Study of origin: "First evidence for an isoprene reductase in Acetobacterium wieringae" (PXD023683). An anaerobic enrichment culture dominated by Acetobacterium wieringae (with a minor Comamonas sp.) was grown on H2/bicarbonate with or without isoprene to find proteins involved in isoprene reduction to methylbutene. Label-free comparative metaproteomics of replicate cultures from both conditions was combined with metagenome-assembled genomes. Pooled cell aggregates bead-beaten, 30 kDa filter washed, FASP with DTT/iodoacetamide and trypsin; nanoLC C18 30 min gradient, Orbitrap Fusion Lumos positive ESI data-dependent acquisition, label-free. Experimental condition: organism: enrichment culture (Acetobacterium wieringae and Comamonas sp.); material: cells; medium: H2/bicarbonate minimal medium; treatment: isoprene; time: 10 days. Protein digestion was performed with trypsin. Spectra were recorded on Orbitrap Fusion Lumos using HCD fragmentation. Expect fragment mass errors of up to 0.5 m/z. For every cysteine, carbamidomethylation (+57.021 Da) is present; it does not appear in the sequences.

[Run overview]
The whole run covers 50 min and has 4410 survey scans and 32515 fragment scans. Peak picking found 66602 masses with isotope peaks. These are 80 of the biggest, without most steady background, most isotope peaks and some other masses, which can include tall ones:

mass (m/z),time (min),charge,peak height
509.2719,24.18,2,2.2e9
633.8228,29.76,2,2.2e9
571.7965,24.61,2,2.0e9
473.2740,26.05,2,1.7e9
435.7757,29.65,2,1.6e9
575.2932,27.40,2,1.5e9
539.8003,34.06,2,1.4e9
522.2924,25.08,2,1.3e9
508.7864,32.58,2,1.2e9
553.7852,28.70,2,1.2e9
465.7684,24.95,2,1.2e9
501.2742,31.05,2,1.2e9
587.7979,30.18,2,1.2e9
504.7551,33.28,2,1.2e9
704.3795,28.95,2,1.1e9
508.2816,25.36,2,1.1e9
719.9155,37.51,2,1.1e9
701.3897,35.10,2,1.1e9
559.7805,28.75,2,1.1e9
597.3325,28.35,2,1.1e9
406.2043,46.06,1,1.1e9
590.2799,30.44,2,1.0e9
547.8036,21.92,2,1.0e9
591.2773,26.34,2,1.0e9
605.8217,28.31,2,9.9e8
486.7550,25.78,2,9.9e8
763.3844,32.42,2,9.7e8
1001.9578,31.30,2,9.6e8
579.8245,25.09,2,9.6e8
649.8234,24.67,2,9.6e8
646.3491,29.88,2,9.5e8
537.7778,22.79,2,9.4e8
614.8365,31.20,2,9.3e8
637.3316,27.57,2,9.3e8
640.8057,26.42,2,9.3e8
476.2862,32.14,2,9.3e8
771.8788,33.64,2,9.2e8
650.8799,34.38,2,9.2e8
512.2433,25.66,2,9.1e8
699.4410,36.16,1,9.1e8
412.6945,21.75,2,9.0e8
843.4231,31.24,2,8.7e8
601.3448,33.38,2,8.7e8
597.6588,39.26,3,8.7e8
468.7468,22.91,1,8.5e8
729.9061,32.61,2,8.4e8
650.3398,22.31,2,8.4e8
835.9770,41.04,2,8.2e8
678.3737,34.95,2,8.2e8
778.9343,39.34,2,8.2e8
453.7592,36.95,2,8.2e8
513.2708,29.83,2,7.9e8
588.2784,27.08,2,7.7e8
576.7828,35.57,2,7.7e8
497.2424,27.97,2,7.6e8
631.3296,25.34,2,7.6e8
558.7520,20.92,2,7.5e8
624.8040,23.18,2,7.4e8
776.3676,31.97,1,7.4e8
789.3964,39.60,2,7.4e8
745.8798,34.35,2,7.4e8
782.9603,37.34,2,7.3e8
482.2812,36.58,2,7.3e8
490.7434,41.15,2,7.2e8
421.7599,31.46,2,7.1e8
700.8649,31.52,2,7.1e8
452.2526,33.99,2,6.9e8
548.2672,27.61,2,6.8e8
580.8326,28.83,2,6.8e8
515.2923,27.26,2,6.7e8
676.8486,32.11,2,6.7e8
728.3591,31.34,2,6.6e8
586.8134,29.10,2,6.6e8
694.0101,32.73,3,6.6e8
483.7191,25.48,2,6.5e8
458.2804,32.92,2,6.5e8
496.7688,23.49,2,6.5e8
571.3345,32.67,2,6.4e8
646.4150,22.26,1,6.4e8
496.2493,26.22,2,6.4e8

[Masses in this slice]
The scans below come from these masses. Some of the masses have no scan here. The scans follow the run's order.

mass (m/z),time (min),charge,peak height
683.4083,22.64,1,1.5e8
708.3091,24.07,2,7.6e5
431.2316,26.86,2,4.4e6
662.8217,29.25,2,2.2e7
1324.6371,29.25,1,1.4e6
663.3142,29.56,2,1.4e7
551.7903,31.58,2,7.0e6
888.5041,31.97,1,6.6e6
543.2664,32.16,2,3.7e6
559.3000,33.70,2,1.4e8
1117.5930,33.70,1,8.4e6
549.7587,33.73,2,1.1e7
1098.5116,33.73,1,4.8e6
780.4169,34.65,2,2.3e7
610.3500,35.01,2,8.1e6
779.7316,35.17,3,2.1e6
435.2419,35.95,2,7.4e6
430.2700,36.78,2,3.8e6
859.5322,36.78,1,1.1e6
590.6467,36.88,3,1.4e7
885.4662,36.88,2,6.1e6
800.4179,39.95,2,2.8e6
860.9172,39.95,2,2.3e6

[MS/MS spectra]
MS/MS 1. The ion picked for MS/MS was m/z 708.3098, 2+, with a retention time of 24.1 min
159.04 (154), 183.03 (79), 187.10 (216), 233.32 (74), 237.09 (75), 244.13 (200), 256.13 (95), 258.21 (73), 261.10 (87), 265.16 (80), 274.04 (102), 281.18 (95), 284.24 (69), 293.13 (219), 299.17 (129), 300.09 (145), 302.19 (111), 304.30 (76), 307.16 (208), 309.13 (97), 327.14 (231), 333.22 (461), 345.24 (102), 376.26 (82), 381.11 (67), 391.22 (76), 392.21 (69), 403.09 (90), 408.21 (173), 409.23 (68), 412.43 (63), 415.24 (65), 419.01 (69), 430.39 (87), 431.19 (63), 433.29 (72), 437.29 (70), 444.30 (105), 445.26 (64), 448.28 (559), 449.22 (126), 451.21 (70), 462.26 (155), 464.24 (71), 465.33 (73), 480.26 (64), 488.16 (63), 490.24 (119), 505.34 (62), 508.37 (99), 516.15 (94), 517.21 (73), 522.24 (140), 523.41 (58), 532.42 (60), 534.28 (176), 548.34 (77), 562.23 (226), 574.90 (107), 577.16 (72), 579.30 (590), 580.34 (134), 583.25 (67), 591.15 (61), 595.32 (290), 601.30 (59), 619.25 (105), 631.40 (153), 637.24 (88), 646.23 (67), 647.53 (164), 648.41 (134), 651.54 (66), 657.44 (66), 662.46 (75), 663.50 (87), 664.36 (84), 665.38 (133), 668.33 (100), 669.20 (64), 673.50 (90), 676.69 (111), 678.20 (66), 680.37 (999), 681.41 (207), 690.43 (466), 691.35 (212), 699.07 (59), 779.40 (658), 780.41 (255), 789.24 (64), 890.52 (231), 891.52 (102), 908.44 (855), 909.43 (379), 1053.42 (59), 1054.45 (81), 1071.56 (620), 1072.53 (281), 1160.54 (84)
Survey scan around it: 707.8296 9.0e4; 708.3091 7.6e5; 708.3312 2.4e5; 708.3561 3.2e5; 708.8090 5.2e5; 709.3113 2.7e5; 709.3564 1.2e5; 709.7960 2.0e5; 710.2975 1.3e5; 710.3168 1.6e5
What each peak is: 159.04: a2; 187.10: b2; 244.13: b3; 307.16: y2; 327.14: b4-H2O; 345.24: b4; 391.22: y3-NH3; 408.21: y3; 480.26: a5; 490.24: b5-H2O; 508.37: b5; 522.24: y4; 523.41: y4 M+1; 562.23: y5-NH3; 579.30: y5; 580.34: y5 M+1; 619.25: b6-H2O; 637.24: b6; 680.37: y6; 681.41: y6 M+1; 779.40: y7; 780.41: y7 M+1; 908.44: y8; 909.43: y8 M+1; 1053.42: y9-H2O; 1054.45: y9-NH3; 1071.56: y9; 1072.53: y9 M+1
Possible sequences:
#1 ADGTYEVTGNTCK, 99%

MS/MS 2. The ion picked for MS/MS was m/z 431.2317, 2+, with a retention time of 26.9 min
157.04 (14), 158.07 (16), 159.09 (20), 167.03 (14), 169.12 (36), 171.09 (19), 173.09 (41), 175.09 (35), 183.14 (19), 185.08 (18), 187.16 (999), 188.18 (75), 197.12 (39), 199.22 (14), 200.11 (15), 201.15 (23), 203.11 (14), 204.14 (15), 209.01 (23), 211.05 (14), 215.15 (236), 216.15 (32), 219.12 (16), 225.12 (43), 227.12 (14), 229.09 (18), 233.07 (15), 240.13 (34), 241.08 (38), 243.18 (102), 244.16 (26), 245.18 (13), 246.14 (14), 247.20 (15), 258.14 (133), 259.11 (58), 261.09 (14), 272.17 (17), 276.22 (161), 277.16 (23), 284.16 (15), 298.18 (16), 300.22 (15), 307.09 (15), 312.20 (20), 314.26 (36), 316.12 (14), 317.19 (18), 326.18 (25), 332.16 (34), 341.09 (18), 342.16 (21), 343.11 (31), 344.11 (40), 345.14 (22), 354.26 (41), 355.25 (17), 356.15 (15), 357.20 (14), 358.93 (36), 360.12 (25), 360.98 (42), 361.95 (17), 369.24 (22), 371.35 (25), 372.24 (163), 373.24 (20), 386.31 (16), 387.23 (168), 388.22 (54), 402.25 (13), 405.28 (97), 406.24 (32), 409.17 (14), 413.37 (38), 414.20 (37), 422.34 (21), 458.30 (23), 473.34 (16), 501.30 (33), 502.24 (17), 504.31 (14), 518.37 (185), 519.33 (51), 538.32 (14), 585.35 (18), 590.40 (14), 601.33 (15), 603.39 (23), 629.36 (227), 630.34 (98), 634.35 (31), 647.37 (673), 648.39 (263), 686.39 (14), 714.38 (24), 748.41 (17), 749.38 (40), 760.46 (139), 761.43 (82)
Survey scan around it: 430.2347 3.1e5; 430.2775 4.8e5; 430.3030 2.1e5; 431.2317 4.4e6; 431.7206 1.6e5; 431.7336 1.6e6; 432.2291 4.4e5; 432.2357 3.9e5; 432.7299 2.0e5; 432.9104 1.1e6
What each peak is: 187.16: a2; 197.12: b2-H2O; 215.15: b2; 258.14: y2-H2O; 276.22: y2; 326.18: b3-H2O; 387.23: y3-H2O; 405.28: y3; 406.24: y3 M+1; 501.30: y4-NH3; 518.37: y4; 519.33: y4 M+1; 629.36: y5-H2O; 647.37: y5; 648.39: y5 M+1; 760.46: y6; 761.43: y6 M+1
Possible sequences:
#1 TLELEEK, 85%

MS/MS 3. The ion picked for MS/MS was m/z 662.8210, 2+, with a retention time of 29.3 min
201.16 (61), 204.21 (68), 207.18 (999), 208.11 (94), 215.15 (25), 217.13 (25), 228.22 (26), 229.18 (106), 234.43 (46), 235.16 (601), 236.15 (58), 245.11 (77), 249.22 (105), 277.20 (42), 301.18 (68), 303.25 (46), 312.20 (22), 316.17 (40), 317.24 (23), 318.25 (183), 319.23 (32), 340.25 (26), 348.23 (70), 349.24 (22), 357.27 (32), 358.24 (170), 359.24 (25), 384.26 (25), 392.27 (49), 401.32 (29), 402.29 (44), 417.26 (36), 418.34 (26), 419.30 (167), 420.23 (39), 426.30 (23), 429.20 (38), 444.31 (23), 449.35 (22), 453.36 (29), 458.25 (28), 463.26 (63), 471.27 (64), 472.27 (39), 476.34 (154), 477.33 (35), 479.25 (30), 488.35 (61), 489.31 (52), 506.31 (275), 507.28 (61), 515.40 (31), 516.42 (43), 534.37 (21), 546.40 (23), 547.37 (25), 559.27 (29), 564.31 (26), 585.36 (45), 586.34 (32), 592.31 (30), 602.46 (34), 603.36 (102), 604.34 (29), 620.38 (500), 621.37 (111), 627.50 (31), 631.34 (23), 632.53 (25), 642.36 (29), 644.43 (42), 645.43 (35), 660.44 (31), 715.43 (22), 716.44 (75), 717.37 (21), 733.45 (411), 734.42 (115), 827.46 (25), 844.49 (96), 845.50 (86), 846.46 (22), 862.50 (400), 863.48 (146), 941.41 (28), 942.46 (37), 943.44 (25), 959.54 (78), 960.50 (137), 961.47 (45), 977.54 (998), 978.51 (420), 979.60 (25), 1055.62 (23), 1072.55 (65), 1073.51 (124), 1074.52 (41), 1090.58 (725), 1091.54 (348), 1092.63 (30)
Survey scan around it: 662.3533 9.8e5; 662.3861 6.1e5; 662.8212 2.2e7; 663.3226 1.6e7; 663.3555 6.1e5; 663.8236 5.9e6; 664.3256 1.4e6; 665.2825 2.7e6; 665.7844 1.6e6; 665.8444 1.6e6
What each peak is: 204.21: y2; 207.18: a2; 217.13: b2-H2O; 235.16: b2; 301.18: y3-NH3; 318.25: y3; 348.23: b3; 358.24: y7-H2O 2+; 401.32: y4-H2O; 402.29: y4-NH3; 419.30: y4; 420.23: y4 M+1; 463.26: b4; 488.35: y5-H2O; 506.31: y5; 507.28: y5 M+1; 564.31: a5; 592.31: b5; 603.36: y6-NH3; 604.34: y6-NH3 M+1; 620.38: y6; 621.37: y6 M+1; 715.43: y7-H2O; 716.44: y7-NH3; 717.37: y7-NH3 M+1; 733.45: y7; 734.42: y7 M+1; 844.49: y8-H2O; 862.50: y8; 863.48: y8 M+1; 959.54: y9-H2O; 960.50: y9-NH3; 961.47: y9-NH3 M+1; 977.54: y9; 978.51: y9 M+1; 1072.55: y10-H2O; 1073.51: y10-NH3; 1074.52: y10-NH3 M+1; 1090.58: y10; 1091.54: y10 M+1
Possible sequences:
#1 AYLDELNSTNGK, 99%

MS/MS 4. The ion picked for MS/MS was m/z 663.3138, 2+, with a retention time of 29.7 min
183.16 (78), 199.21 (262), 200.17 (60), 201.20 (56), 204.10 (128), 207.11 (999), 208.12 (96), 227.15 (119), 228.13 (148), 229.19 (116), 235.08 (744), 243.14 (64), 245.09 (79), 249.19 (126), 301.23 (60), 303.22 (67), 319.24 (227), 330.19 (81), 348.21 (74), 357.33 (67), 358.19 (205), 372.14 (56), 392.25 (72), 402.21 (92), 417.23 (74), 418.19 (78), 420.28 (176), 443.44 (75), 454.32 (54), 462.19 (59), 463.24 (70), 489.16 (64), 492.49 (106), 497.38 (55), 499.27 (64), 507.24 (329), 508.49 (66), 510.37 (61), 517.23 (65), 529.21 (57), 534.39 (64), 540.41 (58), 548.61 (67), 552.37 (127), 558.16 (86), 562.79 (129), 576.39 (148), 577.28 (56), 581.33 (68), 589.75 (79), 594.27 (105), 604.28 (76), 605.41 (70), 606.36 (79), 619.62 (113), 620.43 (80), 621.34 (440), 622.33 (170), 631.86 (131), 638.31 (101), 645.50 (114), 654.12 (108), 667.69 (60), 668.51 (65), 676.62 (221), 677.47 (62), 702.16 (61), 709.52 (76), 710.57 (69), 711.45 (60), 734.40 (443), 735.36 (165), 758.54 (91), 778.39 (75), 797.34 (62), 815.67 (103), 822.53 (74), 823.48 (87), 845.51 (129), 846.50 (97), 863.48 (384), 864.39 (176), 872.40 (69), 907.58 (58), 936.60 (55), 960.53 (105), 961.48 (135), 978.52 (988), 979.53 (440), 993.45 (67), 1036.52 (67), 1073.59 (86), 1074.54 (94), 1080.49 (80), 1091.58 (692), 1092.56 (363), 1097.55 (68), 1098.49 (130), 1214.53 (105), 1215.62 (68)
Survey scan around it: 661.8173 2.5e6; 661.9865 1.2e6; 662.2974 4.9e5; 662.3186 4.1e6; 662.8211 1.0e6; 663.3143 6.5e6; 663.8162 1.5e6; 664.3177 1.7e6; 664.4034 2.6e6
Compared with scan 3, the neutral mass is about 0.99 Da heavier. The peaks in common include scan 3's b2, b3, b4 and y2.
What each peak is: 204.10: y2; 207.11: a2; 235.08: b2; 301.23: y3-H2O; 319.24: y3; 330.19: b3-H2O; 348.21: b3; 402.21: y4-H2O; 420.28: y4; 463.24: b4; 507.24: y5; 604.28: y6-NH3; 621.34: y6; 622.33: y6 M+1; 734.40: y7; 735.36: y7 M+1; 863.48: y8; 864.39: y8 M+1; 960.53: y9-H2O; 961.48: y9-NH3; 978.52: y9; 979.53: y9 M+1; 1073.59: y10-H2O; 1074.54: y10-NH3; 1091.58: y10; 1092.56: y10 M+1
Possible sequences:
#1 AYLDELNSTN(+0.98)GK, 98%

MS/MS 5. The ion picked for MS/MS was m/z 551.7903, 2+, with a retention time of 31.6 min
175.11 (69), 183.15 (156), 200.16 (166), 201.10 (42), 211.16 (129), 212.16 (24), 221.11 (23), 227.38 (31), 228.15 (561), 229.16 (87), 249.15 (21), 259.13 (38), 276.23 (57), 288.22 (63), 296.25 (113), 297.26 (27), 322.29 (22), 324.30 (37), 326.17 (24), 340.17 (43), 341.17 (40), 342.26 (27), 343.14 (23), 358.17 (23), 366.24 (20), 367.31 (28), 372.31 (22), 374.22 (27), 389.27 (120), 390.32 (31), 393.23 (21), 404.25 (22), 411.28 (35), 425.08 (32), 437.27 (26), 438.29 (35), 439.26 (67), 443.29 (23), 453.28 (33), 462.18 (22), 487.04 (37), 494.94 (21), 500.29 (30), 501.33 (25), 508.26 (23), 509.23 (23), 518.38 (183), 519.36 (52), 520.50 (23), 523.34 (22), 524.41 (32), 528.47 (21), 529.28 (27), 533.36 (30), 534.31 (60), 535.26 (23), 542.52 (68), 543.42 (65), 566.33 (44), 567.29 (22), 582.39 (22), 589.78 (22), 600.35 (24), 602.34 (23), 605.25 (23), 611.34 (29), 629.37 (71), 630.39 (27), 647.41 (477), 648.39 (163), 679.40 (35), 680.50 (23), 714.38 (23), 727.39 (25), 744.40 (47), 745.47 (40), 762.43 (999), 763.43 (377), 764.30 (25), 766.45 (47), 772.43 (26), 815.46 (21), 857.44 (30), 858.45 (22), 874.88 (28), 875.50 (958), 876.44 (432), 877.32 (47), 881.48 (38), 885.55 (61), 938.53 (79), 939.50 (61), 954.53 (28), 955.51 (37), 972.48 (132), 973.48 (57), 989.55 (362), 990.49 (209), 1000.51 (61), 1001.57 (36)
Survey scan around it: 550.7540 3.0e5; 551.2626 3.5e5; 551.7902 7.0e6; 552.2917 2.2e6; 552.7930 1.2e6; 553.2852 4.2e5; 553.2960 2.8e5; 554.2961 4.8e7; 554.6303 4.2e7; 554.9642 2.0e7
What each peak is: 175.11: y1; 200.16: a2; 211.16: b2-NH3; 228.15: b2; 276.23: y2; 372.31: y3-NH3; 389.27: y3; 390.32: y3 M+1; 439.26: b4-NH3; 500.29: y4-H2O; 518.38: y4; 519.36: y4 M+1; 629.37: y5-H2O; 647.41: y5; 648.39: y5 M+1; 714.38: b6; 744.40: y6-H2O; 762.43: y6; 763.43: y6 M+1; 857.44: y7-H2O; 875.50: y7; 876.44: y7 M+1; 972.48: y8-NH3; 973.48: y8-NH3 M+1; 989.55: y8; 990.49: y8 M+1
Possible sequences:
#1 LNIDEELTR, 99%

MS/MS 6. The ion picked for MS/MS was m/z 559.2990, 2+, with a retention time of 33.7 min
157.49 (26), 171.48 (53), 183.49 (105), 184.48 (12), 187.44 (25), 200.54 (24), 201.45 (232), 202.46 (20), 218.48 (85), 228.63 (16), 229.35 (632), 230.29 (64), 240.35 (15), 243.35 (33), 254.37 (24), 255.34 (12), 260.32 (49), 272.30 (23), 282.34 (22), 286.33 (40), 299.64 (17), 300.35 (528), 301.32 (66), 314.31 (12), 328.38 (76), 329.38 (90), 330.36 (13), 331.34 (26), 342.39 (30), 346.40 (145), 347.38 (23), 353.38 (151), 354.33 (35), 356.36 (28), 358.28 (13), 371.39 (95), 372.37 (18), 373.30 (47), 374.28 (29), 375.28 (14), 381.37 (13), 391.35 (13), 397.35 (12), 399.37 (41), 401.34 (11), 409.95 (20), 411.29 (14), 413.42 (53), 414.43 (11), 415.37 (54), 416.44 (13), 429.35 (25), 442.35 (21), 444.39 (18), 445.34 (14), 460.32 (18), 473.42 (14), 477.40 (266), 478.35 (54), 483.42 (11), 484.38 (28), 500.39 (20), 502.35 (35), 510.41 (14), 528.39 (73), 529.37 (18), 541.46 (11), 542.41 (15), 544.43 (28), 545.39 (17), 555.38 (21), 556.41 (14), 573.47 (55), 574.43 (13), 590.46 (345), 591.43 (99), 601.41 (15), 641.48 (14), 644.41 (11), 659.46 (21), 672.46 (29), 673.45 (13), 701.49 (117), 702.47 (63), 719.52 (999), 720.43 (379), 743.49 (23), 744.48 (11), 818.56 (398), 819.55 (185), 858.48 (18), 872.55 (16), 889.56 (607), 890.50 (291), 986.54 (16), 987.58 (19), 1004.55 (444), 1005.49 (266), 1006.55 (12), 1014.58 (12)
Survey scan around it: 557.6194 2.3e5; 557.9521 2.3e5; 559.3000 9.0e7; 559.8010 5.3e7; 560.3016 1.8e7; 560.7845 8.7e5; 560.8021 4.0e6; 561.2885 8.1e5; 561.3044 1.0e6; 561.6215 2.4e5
What each peak is: 201.45: a2 or y2-NH3; 218.48: y2; 229.35: b2; 272.30: a3; 282.34: b3-H2O; 300.35: b3; 328.38: y3-H2O; 329.38: y3-NH3; 346.40: y3; 371.39: a4; 399.37: b4; 409.95: y7 2+; 477.40: y4; 478.35: y4 M+1; 528.39: b5; 529.37: b5 M+1; 573.47: y5-NH3; 574.43: y5-NH3 M+1; 590.46: y5; 591.43: y5 M+1; 701.49: y6-H2O; 719.52: y6; 720.43: y6 M+1; 818.56: y7; 819.55: y7 M+1; 889.56: y8; 890.50: y8 M+1; 1004.55: y9; 1005.49: y9 M+1
Possible sequences:
#1 LDAVELMQAK, 99%

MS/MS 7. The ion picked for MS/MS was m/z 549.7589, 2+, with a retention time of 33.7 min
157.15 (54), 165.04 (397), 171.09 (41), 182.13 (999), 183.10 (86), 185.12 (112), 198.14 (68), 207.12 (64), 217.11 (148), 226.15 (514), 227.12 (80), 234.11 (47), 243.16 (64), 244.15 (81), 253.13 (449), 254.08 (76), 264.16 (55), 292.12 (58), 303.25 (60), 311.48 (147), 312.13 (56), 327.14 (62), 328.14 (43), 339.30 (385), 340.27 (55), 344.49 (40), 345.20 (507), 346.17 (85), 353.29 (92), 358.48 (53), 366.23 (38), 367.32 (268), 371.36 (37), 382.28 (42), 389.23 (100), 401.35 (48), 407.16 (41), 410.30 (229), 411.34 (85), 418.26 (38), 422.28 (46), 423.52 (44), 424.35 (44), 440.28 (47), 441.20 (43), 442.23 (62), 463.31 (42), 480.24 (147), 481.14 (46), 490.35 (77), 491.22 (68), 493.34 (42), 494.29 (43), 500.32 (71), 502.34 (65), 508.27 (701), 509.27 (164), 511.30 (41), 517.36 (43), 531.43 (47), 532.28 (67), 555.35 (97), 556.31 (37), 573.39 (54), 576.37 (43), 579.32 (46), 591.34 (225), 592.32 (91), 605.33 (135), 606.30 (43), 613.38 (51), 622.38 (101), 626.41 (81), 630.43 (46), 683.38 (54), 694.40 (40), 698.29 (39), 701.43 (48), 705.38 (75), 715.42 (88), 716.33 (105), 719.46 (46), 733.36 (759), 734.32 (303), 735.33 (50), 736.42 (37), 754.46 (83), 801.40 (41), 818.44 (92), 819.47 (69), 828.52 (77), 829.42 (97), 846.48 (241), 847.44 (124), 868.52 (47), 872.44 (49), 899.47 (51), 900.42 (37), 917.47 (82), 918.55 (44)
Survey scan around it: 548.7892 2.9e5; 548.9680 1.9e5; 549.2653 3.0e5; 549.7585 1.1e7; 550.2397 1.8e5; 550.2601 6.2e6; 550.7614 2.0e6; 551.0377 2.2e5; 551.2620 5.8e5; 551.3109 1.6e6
What each peak is: 182.13: y1; 217.11: b2; 253.13: y2; 327.14: b3-H2O; 345.20: b3; 366.23: y3; 480.24: a4; 494.29: y4; 508.27: b4; 509.27: b4 M+1; 591.34: y5; 592.32: y5 M+1; 605.33: b5; 606.30: b5 M+1; 715.42: b6-H2O; 716.33: b6-NH3; 733.36: b6; 734.32: b6 M+1; 754.46: y6; 818.44: a7; 828.52: b7-H2O; 829.42: b7-NH3; 846.48: b7; 847.44: b7 M+1; 899.47: b8-H2O; 917.47: b8; 918.55: b8 M+1
Possible sequences:
#1 TDQYPQLAY, 99%

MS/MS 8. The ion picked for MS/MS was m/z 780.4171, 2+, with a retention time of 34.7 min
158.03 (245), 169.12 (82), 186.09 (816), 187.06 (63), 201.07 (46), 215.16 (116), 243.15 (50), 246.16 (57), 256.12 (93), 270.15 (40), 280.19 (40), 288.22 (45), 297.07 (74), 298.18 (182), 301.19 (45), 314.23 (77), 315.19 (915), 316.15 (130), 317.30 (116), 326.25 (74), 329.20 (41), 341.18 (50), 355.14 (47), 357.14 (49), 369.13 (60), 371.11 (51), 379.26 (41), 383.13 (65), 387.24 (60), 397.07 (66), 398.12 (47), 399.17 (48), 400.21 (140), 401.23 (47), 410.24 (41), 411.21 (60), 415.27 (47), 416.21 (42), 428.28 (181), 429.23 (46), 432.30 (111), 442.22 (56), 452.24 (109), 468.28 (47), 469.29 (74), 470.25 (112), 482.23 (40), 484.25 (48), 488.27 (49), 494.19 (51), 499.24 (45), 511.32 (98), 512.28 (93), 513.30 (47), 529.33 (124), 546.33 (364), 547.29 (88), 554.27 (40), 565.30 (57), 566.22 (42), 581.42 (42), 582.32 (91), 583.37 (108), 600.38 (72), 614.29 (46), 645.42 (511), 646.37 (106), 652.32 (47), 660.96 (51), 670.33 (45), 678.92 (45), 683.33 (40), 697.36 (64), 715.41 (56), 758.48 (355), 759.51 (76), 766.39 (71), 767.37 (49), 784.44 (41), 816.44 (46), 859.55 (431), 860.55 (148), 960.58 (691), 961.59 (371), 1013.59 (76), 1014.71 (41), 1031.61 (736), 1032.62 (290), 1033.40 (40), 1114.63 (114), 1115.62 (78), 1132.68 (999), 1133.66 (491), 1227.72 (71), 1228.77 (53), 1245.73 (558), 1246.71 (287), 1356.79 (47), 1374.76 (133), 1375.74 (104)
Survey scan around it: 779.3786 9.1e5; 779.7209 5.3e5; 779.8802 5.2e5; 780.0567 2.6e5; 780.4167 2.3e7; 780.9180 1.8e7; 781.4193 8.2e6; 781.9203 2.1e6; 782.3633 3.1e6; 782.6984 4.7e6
What each peak is: 158.03: a2; 169.12: b2-NH3; 186.09: b2; 246.16: y2; 297.07: b3-H2O; 298.18: b3-NH3; 315.19: b3; 317.30: y3; 400.21: a4; 410.24: b4-H2O; 411.21: b4-NH3; 415.27: y4-NH3; 428.28: b4; 429.23: b4 M+1; 432.30: y4; 511.32: b5-H2O; 529.33: b5; 546.33: y5; 547.29: y5 M+1; 582.32: b6-H2O; 583.37: b6-NH3; 600.38: b6; 645.42: y6; 646.37: y6 M+1; 683.33: b7-H2O; 758.48: y7; 759.51: y7 M+1; 784.44: b8-H2O; 859.55: y8; 860.55: y8 M+1; 960.58: y9; 961.59: y9 M+1; 1013.59: y10-H2O; 1031.61: y10; 1032.62: y10 M+1; 1114.63: y11-H2O; 1132.68: y11; 1133.66: y11 M+1; 1227.72: y12-H2O; 1245.73: y12; 1246.71: y12 M+1; 1356.79: y13-H2O; 1374.76: y13; 1375.74: y13 M+1
Possible sequences:
#1 NAELTATTIVNDAVK, 99%

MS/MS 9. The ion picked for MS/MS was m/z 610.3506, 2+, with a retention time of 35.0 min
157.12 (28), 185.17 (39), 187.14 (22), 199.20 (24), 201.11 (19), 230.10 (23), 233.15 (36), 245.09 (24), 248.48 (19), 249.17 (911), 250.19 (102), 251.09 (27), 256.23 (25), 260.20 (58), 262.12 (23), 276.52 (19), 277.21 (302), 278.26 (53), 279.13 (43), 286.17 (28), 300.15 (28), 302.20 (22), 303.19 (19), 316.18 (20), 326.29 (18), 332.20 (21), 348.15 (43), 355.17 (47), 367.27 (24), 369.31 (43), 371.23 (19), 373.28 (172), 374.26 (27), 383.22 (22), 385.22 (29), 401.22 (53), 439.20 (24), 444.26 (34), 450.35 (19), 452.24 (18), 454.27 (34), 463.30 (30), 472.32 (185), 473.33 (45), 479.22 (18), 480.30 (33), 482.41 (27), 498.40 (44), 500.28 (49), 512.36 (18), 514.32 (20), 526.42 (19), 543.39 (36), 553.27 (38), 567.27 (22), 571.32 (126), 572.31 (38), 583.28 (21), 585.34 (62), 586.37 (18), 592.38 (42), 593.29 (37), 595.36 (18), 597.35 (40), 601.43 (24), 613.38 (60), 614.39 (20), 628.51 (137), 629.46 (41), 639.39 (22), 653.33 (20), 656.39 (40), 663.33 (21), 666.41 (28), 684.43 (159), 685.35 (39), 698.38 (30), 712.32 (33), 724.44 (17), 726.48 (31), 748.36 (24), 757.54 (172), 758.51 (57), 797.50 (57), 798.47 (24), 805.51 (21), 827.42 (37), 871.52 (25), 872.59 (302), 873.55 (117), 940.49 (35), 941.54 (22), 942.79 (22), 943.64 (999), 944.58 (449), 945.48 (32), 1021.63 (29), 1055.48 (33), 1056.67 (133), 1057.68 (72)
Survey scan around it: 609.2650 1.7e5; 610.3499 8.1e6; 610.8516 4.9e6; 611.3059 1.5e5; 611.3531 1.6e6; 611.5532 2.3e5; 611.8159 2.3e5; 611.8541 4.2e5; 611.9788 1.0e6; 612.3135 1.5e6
What each peak is: 249.17: a2; 260.20: y2; 277.21: b2; 348.15: b3; 373.28: y3; 374.26: y3 M+1; 463.30: b4; 472.32: y4; 473.33: y4 M+1; 571.32: y5; 572.31: y5 M+1; 592.38: b5; 628.51: y6; 629.46: y6 M+1; 748.36: b7; 757.54: y7; 758.51: y7 M+1; 872.59: y8; 873.55: y8 M+1; 943.64: y9; 944.58: y9 M+1; 1056.67: y10; 1057.68: y10 M+1
Possible sequences:
#1 YLADEGVVLIK, 99%

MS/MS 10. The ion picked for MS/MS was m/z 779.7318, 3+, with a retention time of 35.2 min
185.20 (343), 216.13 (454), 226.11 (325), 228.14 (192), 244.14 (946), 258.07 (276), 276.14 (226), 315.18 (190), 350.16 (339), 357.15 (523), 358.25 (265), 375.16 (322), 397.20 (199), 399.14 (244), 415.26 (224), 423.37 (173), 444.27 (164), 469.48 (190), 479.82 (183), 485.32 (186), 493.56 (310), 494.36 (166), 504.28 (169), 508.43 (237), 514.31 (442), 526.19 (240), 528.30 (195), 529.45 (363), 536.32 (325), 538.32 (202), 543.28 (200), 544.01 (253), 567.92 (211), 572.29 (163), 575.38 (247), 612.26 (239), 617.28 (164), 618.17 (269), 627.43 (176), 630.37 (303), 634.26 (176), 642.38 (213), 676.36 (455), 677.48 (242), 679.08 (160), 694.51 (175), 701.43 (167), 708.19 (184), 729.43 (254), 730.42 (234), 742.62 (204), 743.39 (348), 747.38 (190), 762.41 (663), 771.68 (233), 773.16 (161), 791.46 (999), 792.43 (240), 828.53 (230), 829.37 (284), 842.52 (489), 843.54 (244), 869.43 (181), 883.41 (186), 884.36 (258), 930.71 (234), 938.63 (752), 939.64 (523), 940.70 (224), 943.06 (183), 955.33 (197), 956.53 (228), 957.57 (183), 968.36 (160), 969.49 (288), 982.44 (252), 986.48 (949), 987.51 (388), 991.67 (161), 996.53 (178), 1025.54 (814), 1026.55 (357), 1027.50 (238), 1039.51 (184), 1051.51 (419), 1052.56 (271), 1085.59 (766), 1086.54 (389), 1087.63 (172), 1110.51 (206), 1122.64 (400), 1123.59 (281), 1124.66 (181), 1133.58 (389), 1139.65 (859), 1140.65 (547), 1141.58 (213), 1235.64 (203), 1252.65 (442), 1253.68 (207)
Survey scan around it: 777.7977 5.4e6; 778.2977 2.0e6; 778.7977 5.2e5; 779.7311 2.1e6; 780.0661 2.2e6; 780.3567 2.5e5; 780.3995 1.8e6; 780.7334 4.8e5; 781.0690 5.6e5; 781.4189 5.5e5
What each peak is: 216.13: a2; 226.11: b2-H2O; 244.14: b2; 276.14: y2; 357.15: b3; 375.16: y3; 444.27: b4; 543.28: b10 2+; 572.29: b5; 575.38: y5; 676.36: y6 or y12 2+; 791.46: y7; 792.43: y7 M+1; 883.41: y16 2+; 938.63: y8; 939.64: y8 M+1; 969.49: b9-NH3; 986.48: b9; 987.51: b9 M+1; 1025.54: y9; 1026.55: y9 M+1; 1085.59: b10; 1086.54: b10 M+1; 1139.65: y10; 1140.65: y10 M+1; 1252.65: y11; 1253.68: y11 M+1
Possible sequences:
#1 NEISKPSTEVLNSFDTSLVEK, 99%

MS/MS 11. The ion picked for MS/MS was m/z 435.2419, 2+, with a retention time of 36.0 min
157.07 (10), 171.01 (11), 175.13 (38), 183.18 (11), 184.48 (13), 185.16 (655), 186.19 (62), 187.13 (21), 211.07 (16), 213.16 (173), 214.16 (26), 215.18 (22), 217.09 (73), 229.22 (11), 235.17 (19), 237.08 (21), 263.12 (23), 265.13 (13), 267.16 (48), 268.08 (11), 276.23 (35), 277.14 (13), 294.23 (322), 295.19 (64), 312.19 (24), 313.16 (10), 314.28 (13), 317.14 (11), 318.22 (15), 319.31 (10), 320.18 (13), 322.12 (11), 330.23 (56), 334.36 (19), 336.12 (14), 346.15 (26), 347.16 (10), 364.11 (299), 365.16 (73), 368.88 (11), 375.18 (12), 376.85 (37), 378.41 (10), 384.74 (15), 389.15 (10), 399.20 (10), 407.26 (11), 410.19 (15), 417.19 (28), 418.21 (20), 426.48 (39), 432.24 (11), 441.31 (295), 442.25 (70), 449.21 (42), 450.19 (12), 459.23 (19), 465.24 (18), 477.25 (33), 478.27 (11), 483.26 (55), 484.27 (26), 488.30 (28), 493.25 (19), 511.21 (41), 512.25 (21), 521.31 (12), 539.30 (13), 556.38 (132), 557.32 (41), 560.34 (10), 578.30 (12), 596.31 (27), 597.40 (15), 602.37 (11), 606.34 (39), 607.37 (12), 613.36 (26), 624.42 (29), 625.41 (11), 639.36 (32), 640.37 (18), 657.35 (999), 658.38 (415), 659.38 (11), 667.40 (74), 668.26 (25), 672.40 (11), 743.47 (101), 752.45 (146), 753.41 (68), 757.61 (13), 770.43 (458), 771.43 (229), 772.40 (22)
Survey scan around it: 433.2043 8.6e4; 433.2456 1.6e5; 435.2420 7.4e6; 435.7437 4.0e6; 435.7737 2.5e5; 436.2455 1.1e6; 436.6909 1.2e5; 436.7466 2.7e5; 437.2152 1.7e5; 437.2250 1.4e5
What each peak is: 185.16: a2; 213.16: b2; 276.23: y2-H2O; 294.23: y2; 441.31: y3; 442.25: y3 M+1; 556.38: y4; 557.32: y4 M+1; 639.36: y5-H2O; 657.35: y5; 658.38: y5 M+1; 752.45: y6-H2O; 770.43: y6; 771.43: y6 M+1
Possible sequences:
#1 VLTDFFK, 85%

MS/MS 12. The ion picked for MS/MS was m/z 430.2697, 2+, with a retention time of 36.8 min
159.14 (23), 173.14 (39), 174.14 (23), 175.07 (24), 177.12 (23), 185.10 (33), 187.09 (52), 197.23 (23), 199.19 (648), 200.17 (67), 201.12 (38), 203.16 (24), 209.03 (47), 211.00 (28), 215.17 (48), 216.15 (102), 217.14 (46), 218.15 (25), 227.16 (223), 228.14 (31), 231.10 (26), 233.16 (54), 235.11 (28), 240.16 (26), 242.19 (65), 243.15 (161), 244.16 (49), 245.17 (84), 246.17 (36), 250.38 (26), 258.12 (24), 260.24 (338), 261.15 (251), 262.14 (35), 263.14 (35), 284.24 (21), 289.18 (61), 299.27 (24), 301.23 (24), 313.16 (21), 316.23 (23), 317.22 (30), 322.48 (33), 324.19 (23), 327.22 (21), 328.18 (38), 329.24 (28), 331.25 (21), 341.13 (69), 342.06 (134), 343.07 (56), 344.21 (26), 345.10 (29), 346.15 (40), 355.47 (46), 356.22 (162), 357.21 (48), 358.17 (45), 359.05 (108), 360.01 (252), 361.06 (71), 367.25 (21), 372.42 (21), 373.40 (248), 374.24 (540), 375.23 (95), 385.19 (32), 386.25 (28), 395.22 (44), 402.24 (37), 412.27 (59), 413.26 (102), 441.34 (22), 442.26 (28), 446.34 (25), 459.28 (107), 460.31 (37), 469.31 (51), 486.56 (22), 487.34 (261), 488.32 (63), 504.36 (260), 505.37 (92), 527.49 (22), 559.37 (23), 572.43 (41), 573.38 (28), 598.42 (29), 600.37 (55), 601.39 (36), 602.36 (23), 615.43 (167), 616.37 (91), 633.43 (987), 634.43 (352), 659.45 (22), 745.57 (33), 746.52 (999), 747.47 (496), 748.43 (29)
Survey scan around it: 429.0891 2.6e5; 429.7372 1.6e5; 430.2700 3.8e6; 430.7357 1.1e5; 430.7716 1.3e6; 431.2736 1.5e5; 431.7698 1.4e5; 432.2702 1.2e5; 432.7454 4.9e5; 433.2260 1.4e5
What each peak is: 199.19: a2; 227.16: b2; 243.15: y2-NH3; 260.24: y2; 356.22: b3; 357.21: b3 M+1; 373.40: y3; 459.28: a4; 469.31: b4-H2O; 487.34: b4; 488.32: b4 M+1; 504.36: y4; 505.37: y4 M+1; 600.37: b5; 615.43: y5-H2O; 633.43: y5; 634.43: y5 M+1; 746.52: y6; 747.47: y6 M+1
Possible sequences:
#1 ILEMLLK, 95%

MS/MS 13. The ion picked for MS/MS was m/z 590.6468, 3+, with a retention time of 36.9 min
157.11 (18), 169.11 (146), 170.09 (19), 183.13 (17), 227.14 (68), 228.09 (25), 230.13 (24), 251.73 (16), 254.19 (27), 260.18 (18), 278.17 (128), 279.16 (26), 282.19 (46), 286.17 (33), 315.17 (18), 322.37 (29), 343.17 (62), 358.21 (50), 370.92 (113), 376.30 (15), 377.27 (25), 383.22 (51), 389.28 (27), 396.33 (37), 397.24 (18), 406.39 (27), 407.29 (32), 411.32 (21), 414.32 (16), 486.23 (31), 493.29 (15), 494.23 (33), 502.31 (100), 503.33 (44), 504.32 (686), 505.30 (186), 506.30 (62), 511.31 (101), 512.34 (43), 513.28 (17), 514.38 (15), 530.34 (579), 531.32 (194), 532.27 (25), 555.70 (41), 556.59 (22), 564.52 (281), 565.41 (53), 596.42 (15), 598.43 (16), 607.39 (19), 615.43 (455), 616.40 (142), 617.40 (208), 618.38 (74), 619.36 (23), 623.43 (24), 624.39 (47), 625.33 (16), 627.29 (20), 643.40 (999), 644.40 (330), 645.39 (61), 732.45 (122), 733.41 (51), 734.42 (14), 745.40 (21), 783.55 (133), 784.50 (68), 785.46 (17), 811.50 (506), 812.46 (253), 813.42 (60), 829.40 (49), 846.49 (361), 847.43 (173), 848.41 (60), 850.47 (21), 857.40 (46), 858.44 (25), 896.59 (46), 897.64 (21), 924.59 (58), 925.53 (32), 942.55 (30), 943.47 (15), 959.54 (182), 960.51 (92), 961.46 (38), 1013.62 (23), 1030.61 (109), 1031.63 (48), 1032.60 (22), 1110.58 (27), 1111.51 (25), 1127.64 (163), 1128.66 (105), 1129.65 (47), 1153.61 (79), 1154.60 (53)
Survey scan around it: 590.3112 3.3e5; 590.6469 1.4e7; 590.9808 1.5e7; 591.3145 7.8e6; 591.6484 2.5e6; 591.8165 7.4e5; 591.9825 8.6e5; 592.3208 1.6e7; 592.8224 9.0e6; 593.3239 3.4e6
What each peak is: 278.17: y2; 286.17: b2; 370.92: b6 2+; 383.22: b3; 389.28: y3-H2O; 406.39: b7 2+; 407.29: y3; 502.31: a4; 504.32: y4; 505.30: y4 M+1; 530.34: b4; 531.32: b4 M+1; 564.52: y10 2+; 615.43: a5; 617.40: y5; 618.38: y5 M+1; 643.40: b5; 644.40: b5 M+1; 732.45: y6; 733.41: y6 M+1; 783.55: a7; 811.50: b7; 846.49: y7; 847.43: y7 M+1; 924.59: b8; 925.53: b8 M+1; 942.55: y8-NH3; 943.47: y8-NH3 M+1; 959.54: y8; 960.51: y8 M+1; 1030.61: y9; 1031.63: y9 M+1; 1127.64: y10; 1128.66: y10 M+1; 1153.61: b10; 1154.60: b10 M+1
Possible sequences:
#1 REPFIPAINDIPEMK, 99%

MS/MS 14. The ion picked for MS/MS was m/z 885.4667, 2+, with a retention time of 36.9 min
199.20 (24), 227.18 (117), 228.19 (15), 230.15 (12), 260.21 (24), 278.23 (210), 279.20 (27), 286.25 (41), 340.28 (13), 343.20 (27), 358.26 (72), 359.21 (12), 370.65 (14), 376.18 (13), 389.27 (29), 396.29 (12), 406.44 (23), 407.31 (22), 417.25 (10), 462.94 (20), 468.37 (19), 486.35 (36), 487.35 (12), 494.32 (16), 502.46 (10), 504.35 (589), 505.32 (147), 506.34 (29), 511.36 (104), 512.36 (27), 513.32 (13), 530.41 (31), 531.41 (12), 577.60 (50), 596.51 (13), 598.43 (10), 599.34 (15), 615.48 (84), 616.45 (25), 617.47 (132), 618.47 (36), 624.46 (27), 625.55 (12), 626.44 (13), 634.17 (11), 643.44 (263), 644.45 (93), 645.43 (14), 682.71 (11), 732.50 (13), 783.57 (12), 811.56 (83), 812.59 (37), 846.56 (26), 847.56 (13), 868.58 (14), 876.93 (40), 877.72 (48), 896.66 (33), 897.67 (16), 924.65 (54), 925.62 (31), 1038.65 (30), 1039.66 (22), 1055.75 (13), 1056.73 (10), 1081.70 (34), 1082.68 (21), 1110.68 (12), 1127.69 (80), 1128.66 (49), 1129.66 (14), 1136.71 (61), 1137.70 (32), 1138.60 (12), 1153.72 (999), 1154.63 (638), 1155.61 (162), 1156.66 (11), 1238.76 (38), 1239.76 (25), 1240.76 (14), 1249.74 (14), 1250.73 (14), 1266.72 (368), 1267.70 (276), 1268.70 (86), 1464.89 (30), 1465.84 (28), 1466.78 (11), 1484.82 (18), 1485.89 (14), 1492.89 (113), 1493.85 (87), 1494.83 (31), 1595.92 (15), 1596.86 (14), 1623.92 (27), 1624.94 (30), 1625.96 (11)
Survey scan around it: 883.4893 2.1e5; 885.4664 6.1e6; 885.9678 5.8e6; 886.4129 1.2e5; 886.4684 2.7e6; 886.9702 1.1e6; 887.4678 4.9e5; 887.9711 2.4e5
The same neutral mass as scan 13, in a different charge state and at about the same time. Shared peaks include that scan's b10, y2, y3, y4, y5, y6, y7 and y10.
What each peak is: 260.21: y2-H2O; 278.23: y2; 286.25: b2; 389.27: y3-H2O; 407.31: y3; 486.35: y4-H2O; 504.35: y4; 505.32: y4 M+1; 530.41: b4; 531.41: b4 M+1; 615.48: a5; 617.47: y5; 618.47: y5 M+1; 643.44: b5; 644.45: b5 M+1; 732.50: y6; 811.56: b7; 812.59: b7 M+1; 846.56: y7; 847.56: y7 M+1; 896.66: a8; 924.65: b8; 925.62: b8 M+1; 1038.65: b9; 1039.66: b9 M+1; 1127.69: y10; 1128.66: y10 M+1; 1136.71: b10-NH3; 1137.70: b10-NH3 M+1; 1153.72: b10; 1154.63: b10 M+1; 1238.76: a11; 1266.72: b11; 1267.70: b11 M+1; 1464.89: a13; 1492.89: b13; 1493.85: b13 M+1; 1623.92: b14; 1624.94: b14 M+1
Possible sequences:
#1 REPFIPAINDIPEMK, 99%

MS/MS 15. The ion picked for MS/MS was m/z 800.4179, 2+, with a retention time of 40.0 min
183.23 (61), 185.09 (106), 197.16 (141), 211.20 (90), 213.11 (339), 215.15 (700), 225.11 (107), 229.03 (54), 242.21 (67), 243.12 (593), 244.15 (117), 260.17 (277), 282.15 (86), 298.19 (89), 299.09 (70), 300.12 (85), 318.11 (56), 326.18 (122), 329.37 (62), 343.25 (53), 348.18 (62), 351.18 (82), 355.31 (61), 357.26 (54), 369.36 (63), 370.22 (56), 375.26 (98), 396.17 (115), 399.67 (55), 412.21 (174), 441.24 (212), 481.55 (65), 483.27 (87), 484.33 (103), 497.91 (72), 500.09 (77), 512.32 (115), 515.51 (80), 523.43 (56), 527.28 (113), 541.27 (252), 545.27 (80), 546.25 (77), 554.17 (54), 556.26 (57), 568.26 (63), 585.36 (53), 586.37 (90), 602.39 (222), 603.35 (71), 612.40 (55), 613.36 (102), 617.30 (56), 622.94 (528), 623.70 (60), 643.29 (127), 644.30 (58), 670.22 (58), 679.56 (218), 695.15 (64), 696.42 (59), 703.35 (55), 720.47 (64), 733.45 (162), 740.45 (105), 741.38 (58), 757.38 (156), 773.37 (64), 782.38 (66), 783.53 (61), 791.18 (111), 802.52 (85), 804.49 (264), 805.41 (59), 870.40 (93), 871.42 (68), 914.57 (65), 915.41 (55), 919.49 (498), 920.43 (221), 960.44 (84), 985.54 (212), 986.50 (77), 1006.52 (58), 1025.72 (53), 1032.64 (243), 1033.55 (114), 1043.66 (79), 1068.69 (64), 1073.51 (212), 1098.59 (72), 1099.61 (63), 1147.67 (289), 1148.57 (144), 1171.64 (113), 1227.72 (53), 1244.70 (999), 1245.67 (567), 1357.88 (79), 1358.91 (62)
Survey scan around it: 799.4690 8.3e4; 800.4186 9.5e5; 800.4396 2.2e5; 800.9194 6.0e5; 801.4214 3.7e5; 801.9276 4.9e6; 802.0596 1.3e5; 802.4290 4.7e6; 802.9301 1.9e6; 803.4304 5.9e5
What each peak is: 215.15: a2; 225.11: b2-H2O; 242.21: y2-H2O; 243.12: b2; 260.17: y2; 357.26: y3-H2O; 375.26: y3; 568.26: b5; 585.36: y5-NH3; 602.39: y5; 603.35: y5 M+1; 622.94: y11 2+; 679.56: y12 2+; 733.45: y6; 804.49: y7; 805.41: y7 M+1; 919.49: y8; 920.43: y8 M+1; 1032.64: y9; 1033.55: y9 M+1; 1147.67: y10; 1148.57: y10 M+1; 1227.72: y11-NH3; 1244.70: y11; 1245.67: y11 M+1; 1357.88: y12; 1358.91: y12 M+1
Possible sequences:
#1 EILPDIDAMNIDLK, 99%

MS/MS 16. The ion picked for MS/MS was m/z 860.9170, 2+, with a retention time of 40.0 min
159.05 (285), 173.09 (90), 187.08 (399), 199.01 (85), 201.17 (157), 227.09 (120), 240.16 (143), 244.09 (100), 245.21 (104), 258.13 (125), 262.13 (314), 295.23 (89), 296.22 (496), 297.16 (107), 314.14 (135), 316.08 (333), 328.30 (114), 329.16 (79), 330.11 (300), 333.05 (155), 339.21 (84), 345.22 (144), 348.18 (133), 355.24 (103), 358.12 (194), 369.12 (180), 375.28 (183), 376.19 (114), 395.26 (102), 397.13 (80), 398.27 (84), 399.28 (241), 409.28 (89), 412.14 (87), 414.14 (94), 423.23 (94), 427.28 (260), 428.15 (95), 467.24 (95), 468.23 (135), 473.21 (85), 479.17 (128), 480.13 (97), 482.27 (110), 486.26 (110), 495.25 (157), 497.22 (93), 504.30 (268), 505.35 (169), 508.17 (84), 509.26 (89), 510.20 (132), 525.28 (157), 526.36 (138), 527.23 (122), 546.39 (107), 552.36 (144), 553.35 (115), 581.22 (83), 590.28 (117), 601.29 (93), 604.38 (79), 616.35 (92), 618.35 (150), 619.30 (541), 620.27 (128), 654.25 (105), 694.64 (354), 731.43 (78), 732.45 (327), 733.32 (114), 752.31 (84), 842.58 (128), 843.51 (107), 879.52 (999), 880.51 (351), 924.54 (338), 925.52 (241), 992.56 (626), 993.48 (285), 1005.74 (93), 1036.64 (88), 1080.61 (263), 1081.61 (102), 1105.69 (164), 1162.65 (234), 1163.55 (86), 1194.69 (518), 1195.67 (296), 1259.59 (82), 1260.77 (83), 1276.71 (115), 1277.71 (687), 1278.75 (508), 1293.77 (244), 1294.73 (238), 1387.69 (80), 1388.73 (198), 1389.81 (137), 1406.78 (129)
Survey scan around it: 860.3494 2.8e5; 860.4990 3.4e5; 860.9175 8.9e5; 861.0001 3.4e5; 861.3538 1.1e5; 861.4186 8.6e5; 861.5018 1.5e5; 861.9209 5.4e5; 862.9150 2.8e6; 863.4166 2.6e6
What each peak is: nothing assigned
Possible sequences: no confident match

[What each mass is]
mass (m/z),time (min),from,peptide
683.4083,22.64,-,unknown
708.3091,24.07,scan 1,ADGTYEVTGNTCK
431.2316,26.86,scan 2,TLELEEK
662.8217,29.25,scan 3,AYLDELNSTNGK
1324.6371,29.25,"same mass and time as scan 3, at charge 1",AYLDELNSTNGK
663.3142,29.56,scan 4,AYLDELNSTN(+0.98)GK
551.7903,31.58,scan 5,LNIDEELTR
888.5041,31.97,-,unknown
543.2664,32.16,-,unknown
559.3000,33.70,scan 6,LDAVELMQAK
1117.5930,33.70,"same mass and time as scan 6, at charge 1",LDAVELMQAK
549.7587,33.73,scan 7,TDQYPQLAY
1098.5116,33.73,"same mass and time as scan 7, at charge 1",TDQYPQLAY
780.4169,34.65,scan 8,NAELTATTIVNDAVK
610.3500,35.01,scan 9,YLADEGVVLIK
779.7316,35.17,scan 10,NEISKPSTEVLNSFDTSLVEK
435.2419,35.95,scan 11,VLTDFFK
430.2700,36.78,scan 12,ILEMLLK
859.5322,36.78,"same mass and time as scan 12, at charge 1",ILEMLLK
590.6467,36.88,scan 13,REPFIPAINDIPEMK
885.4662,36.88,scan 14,REPFIPAINDIPEMK
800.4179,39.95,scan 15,EILPDIDAMNIDLK
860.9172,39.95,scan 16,unknown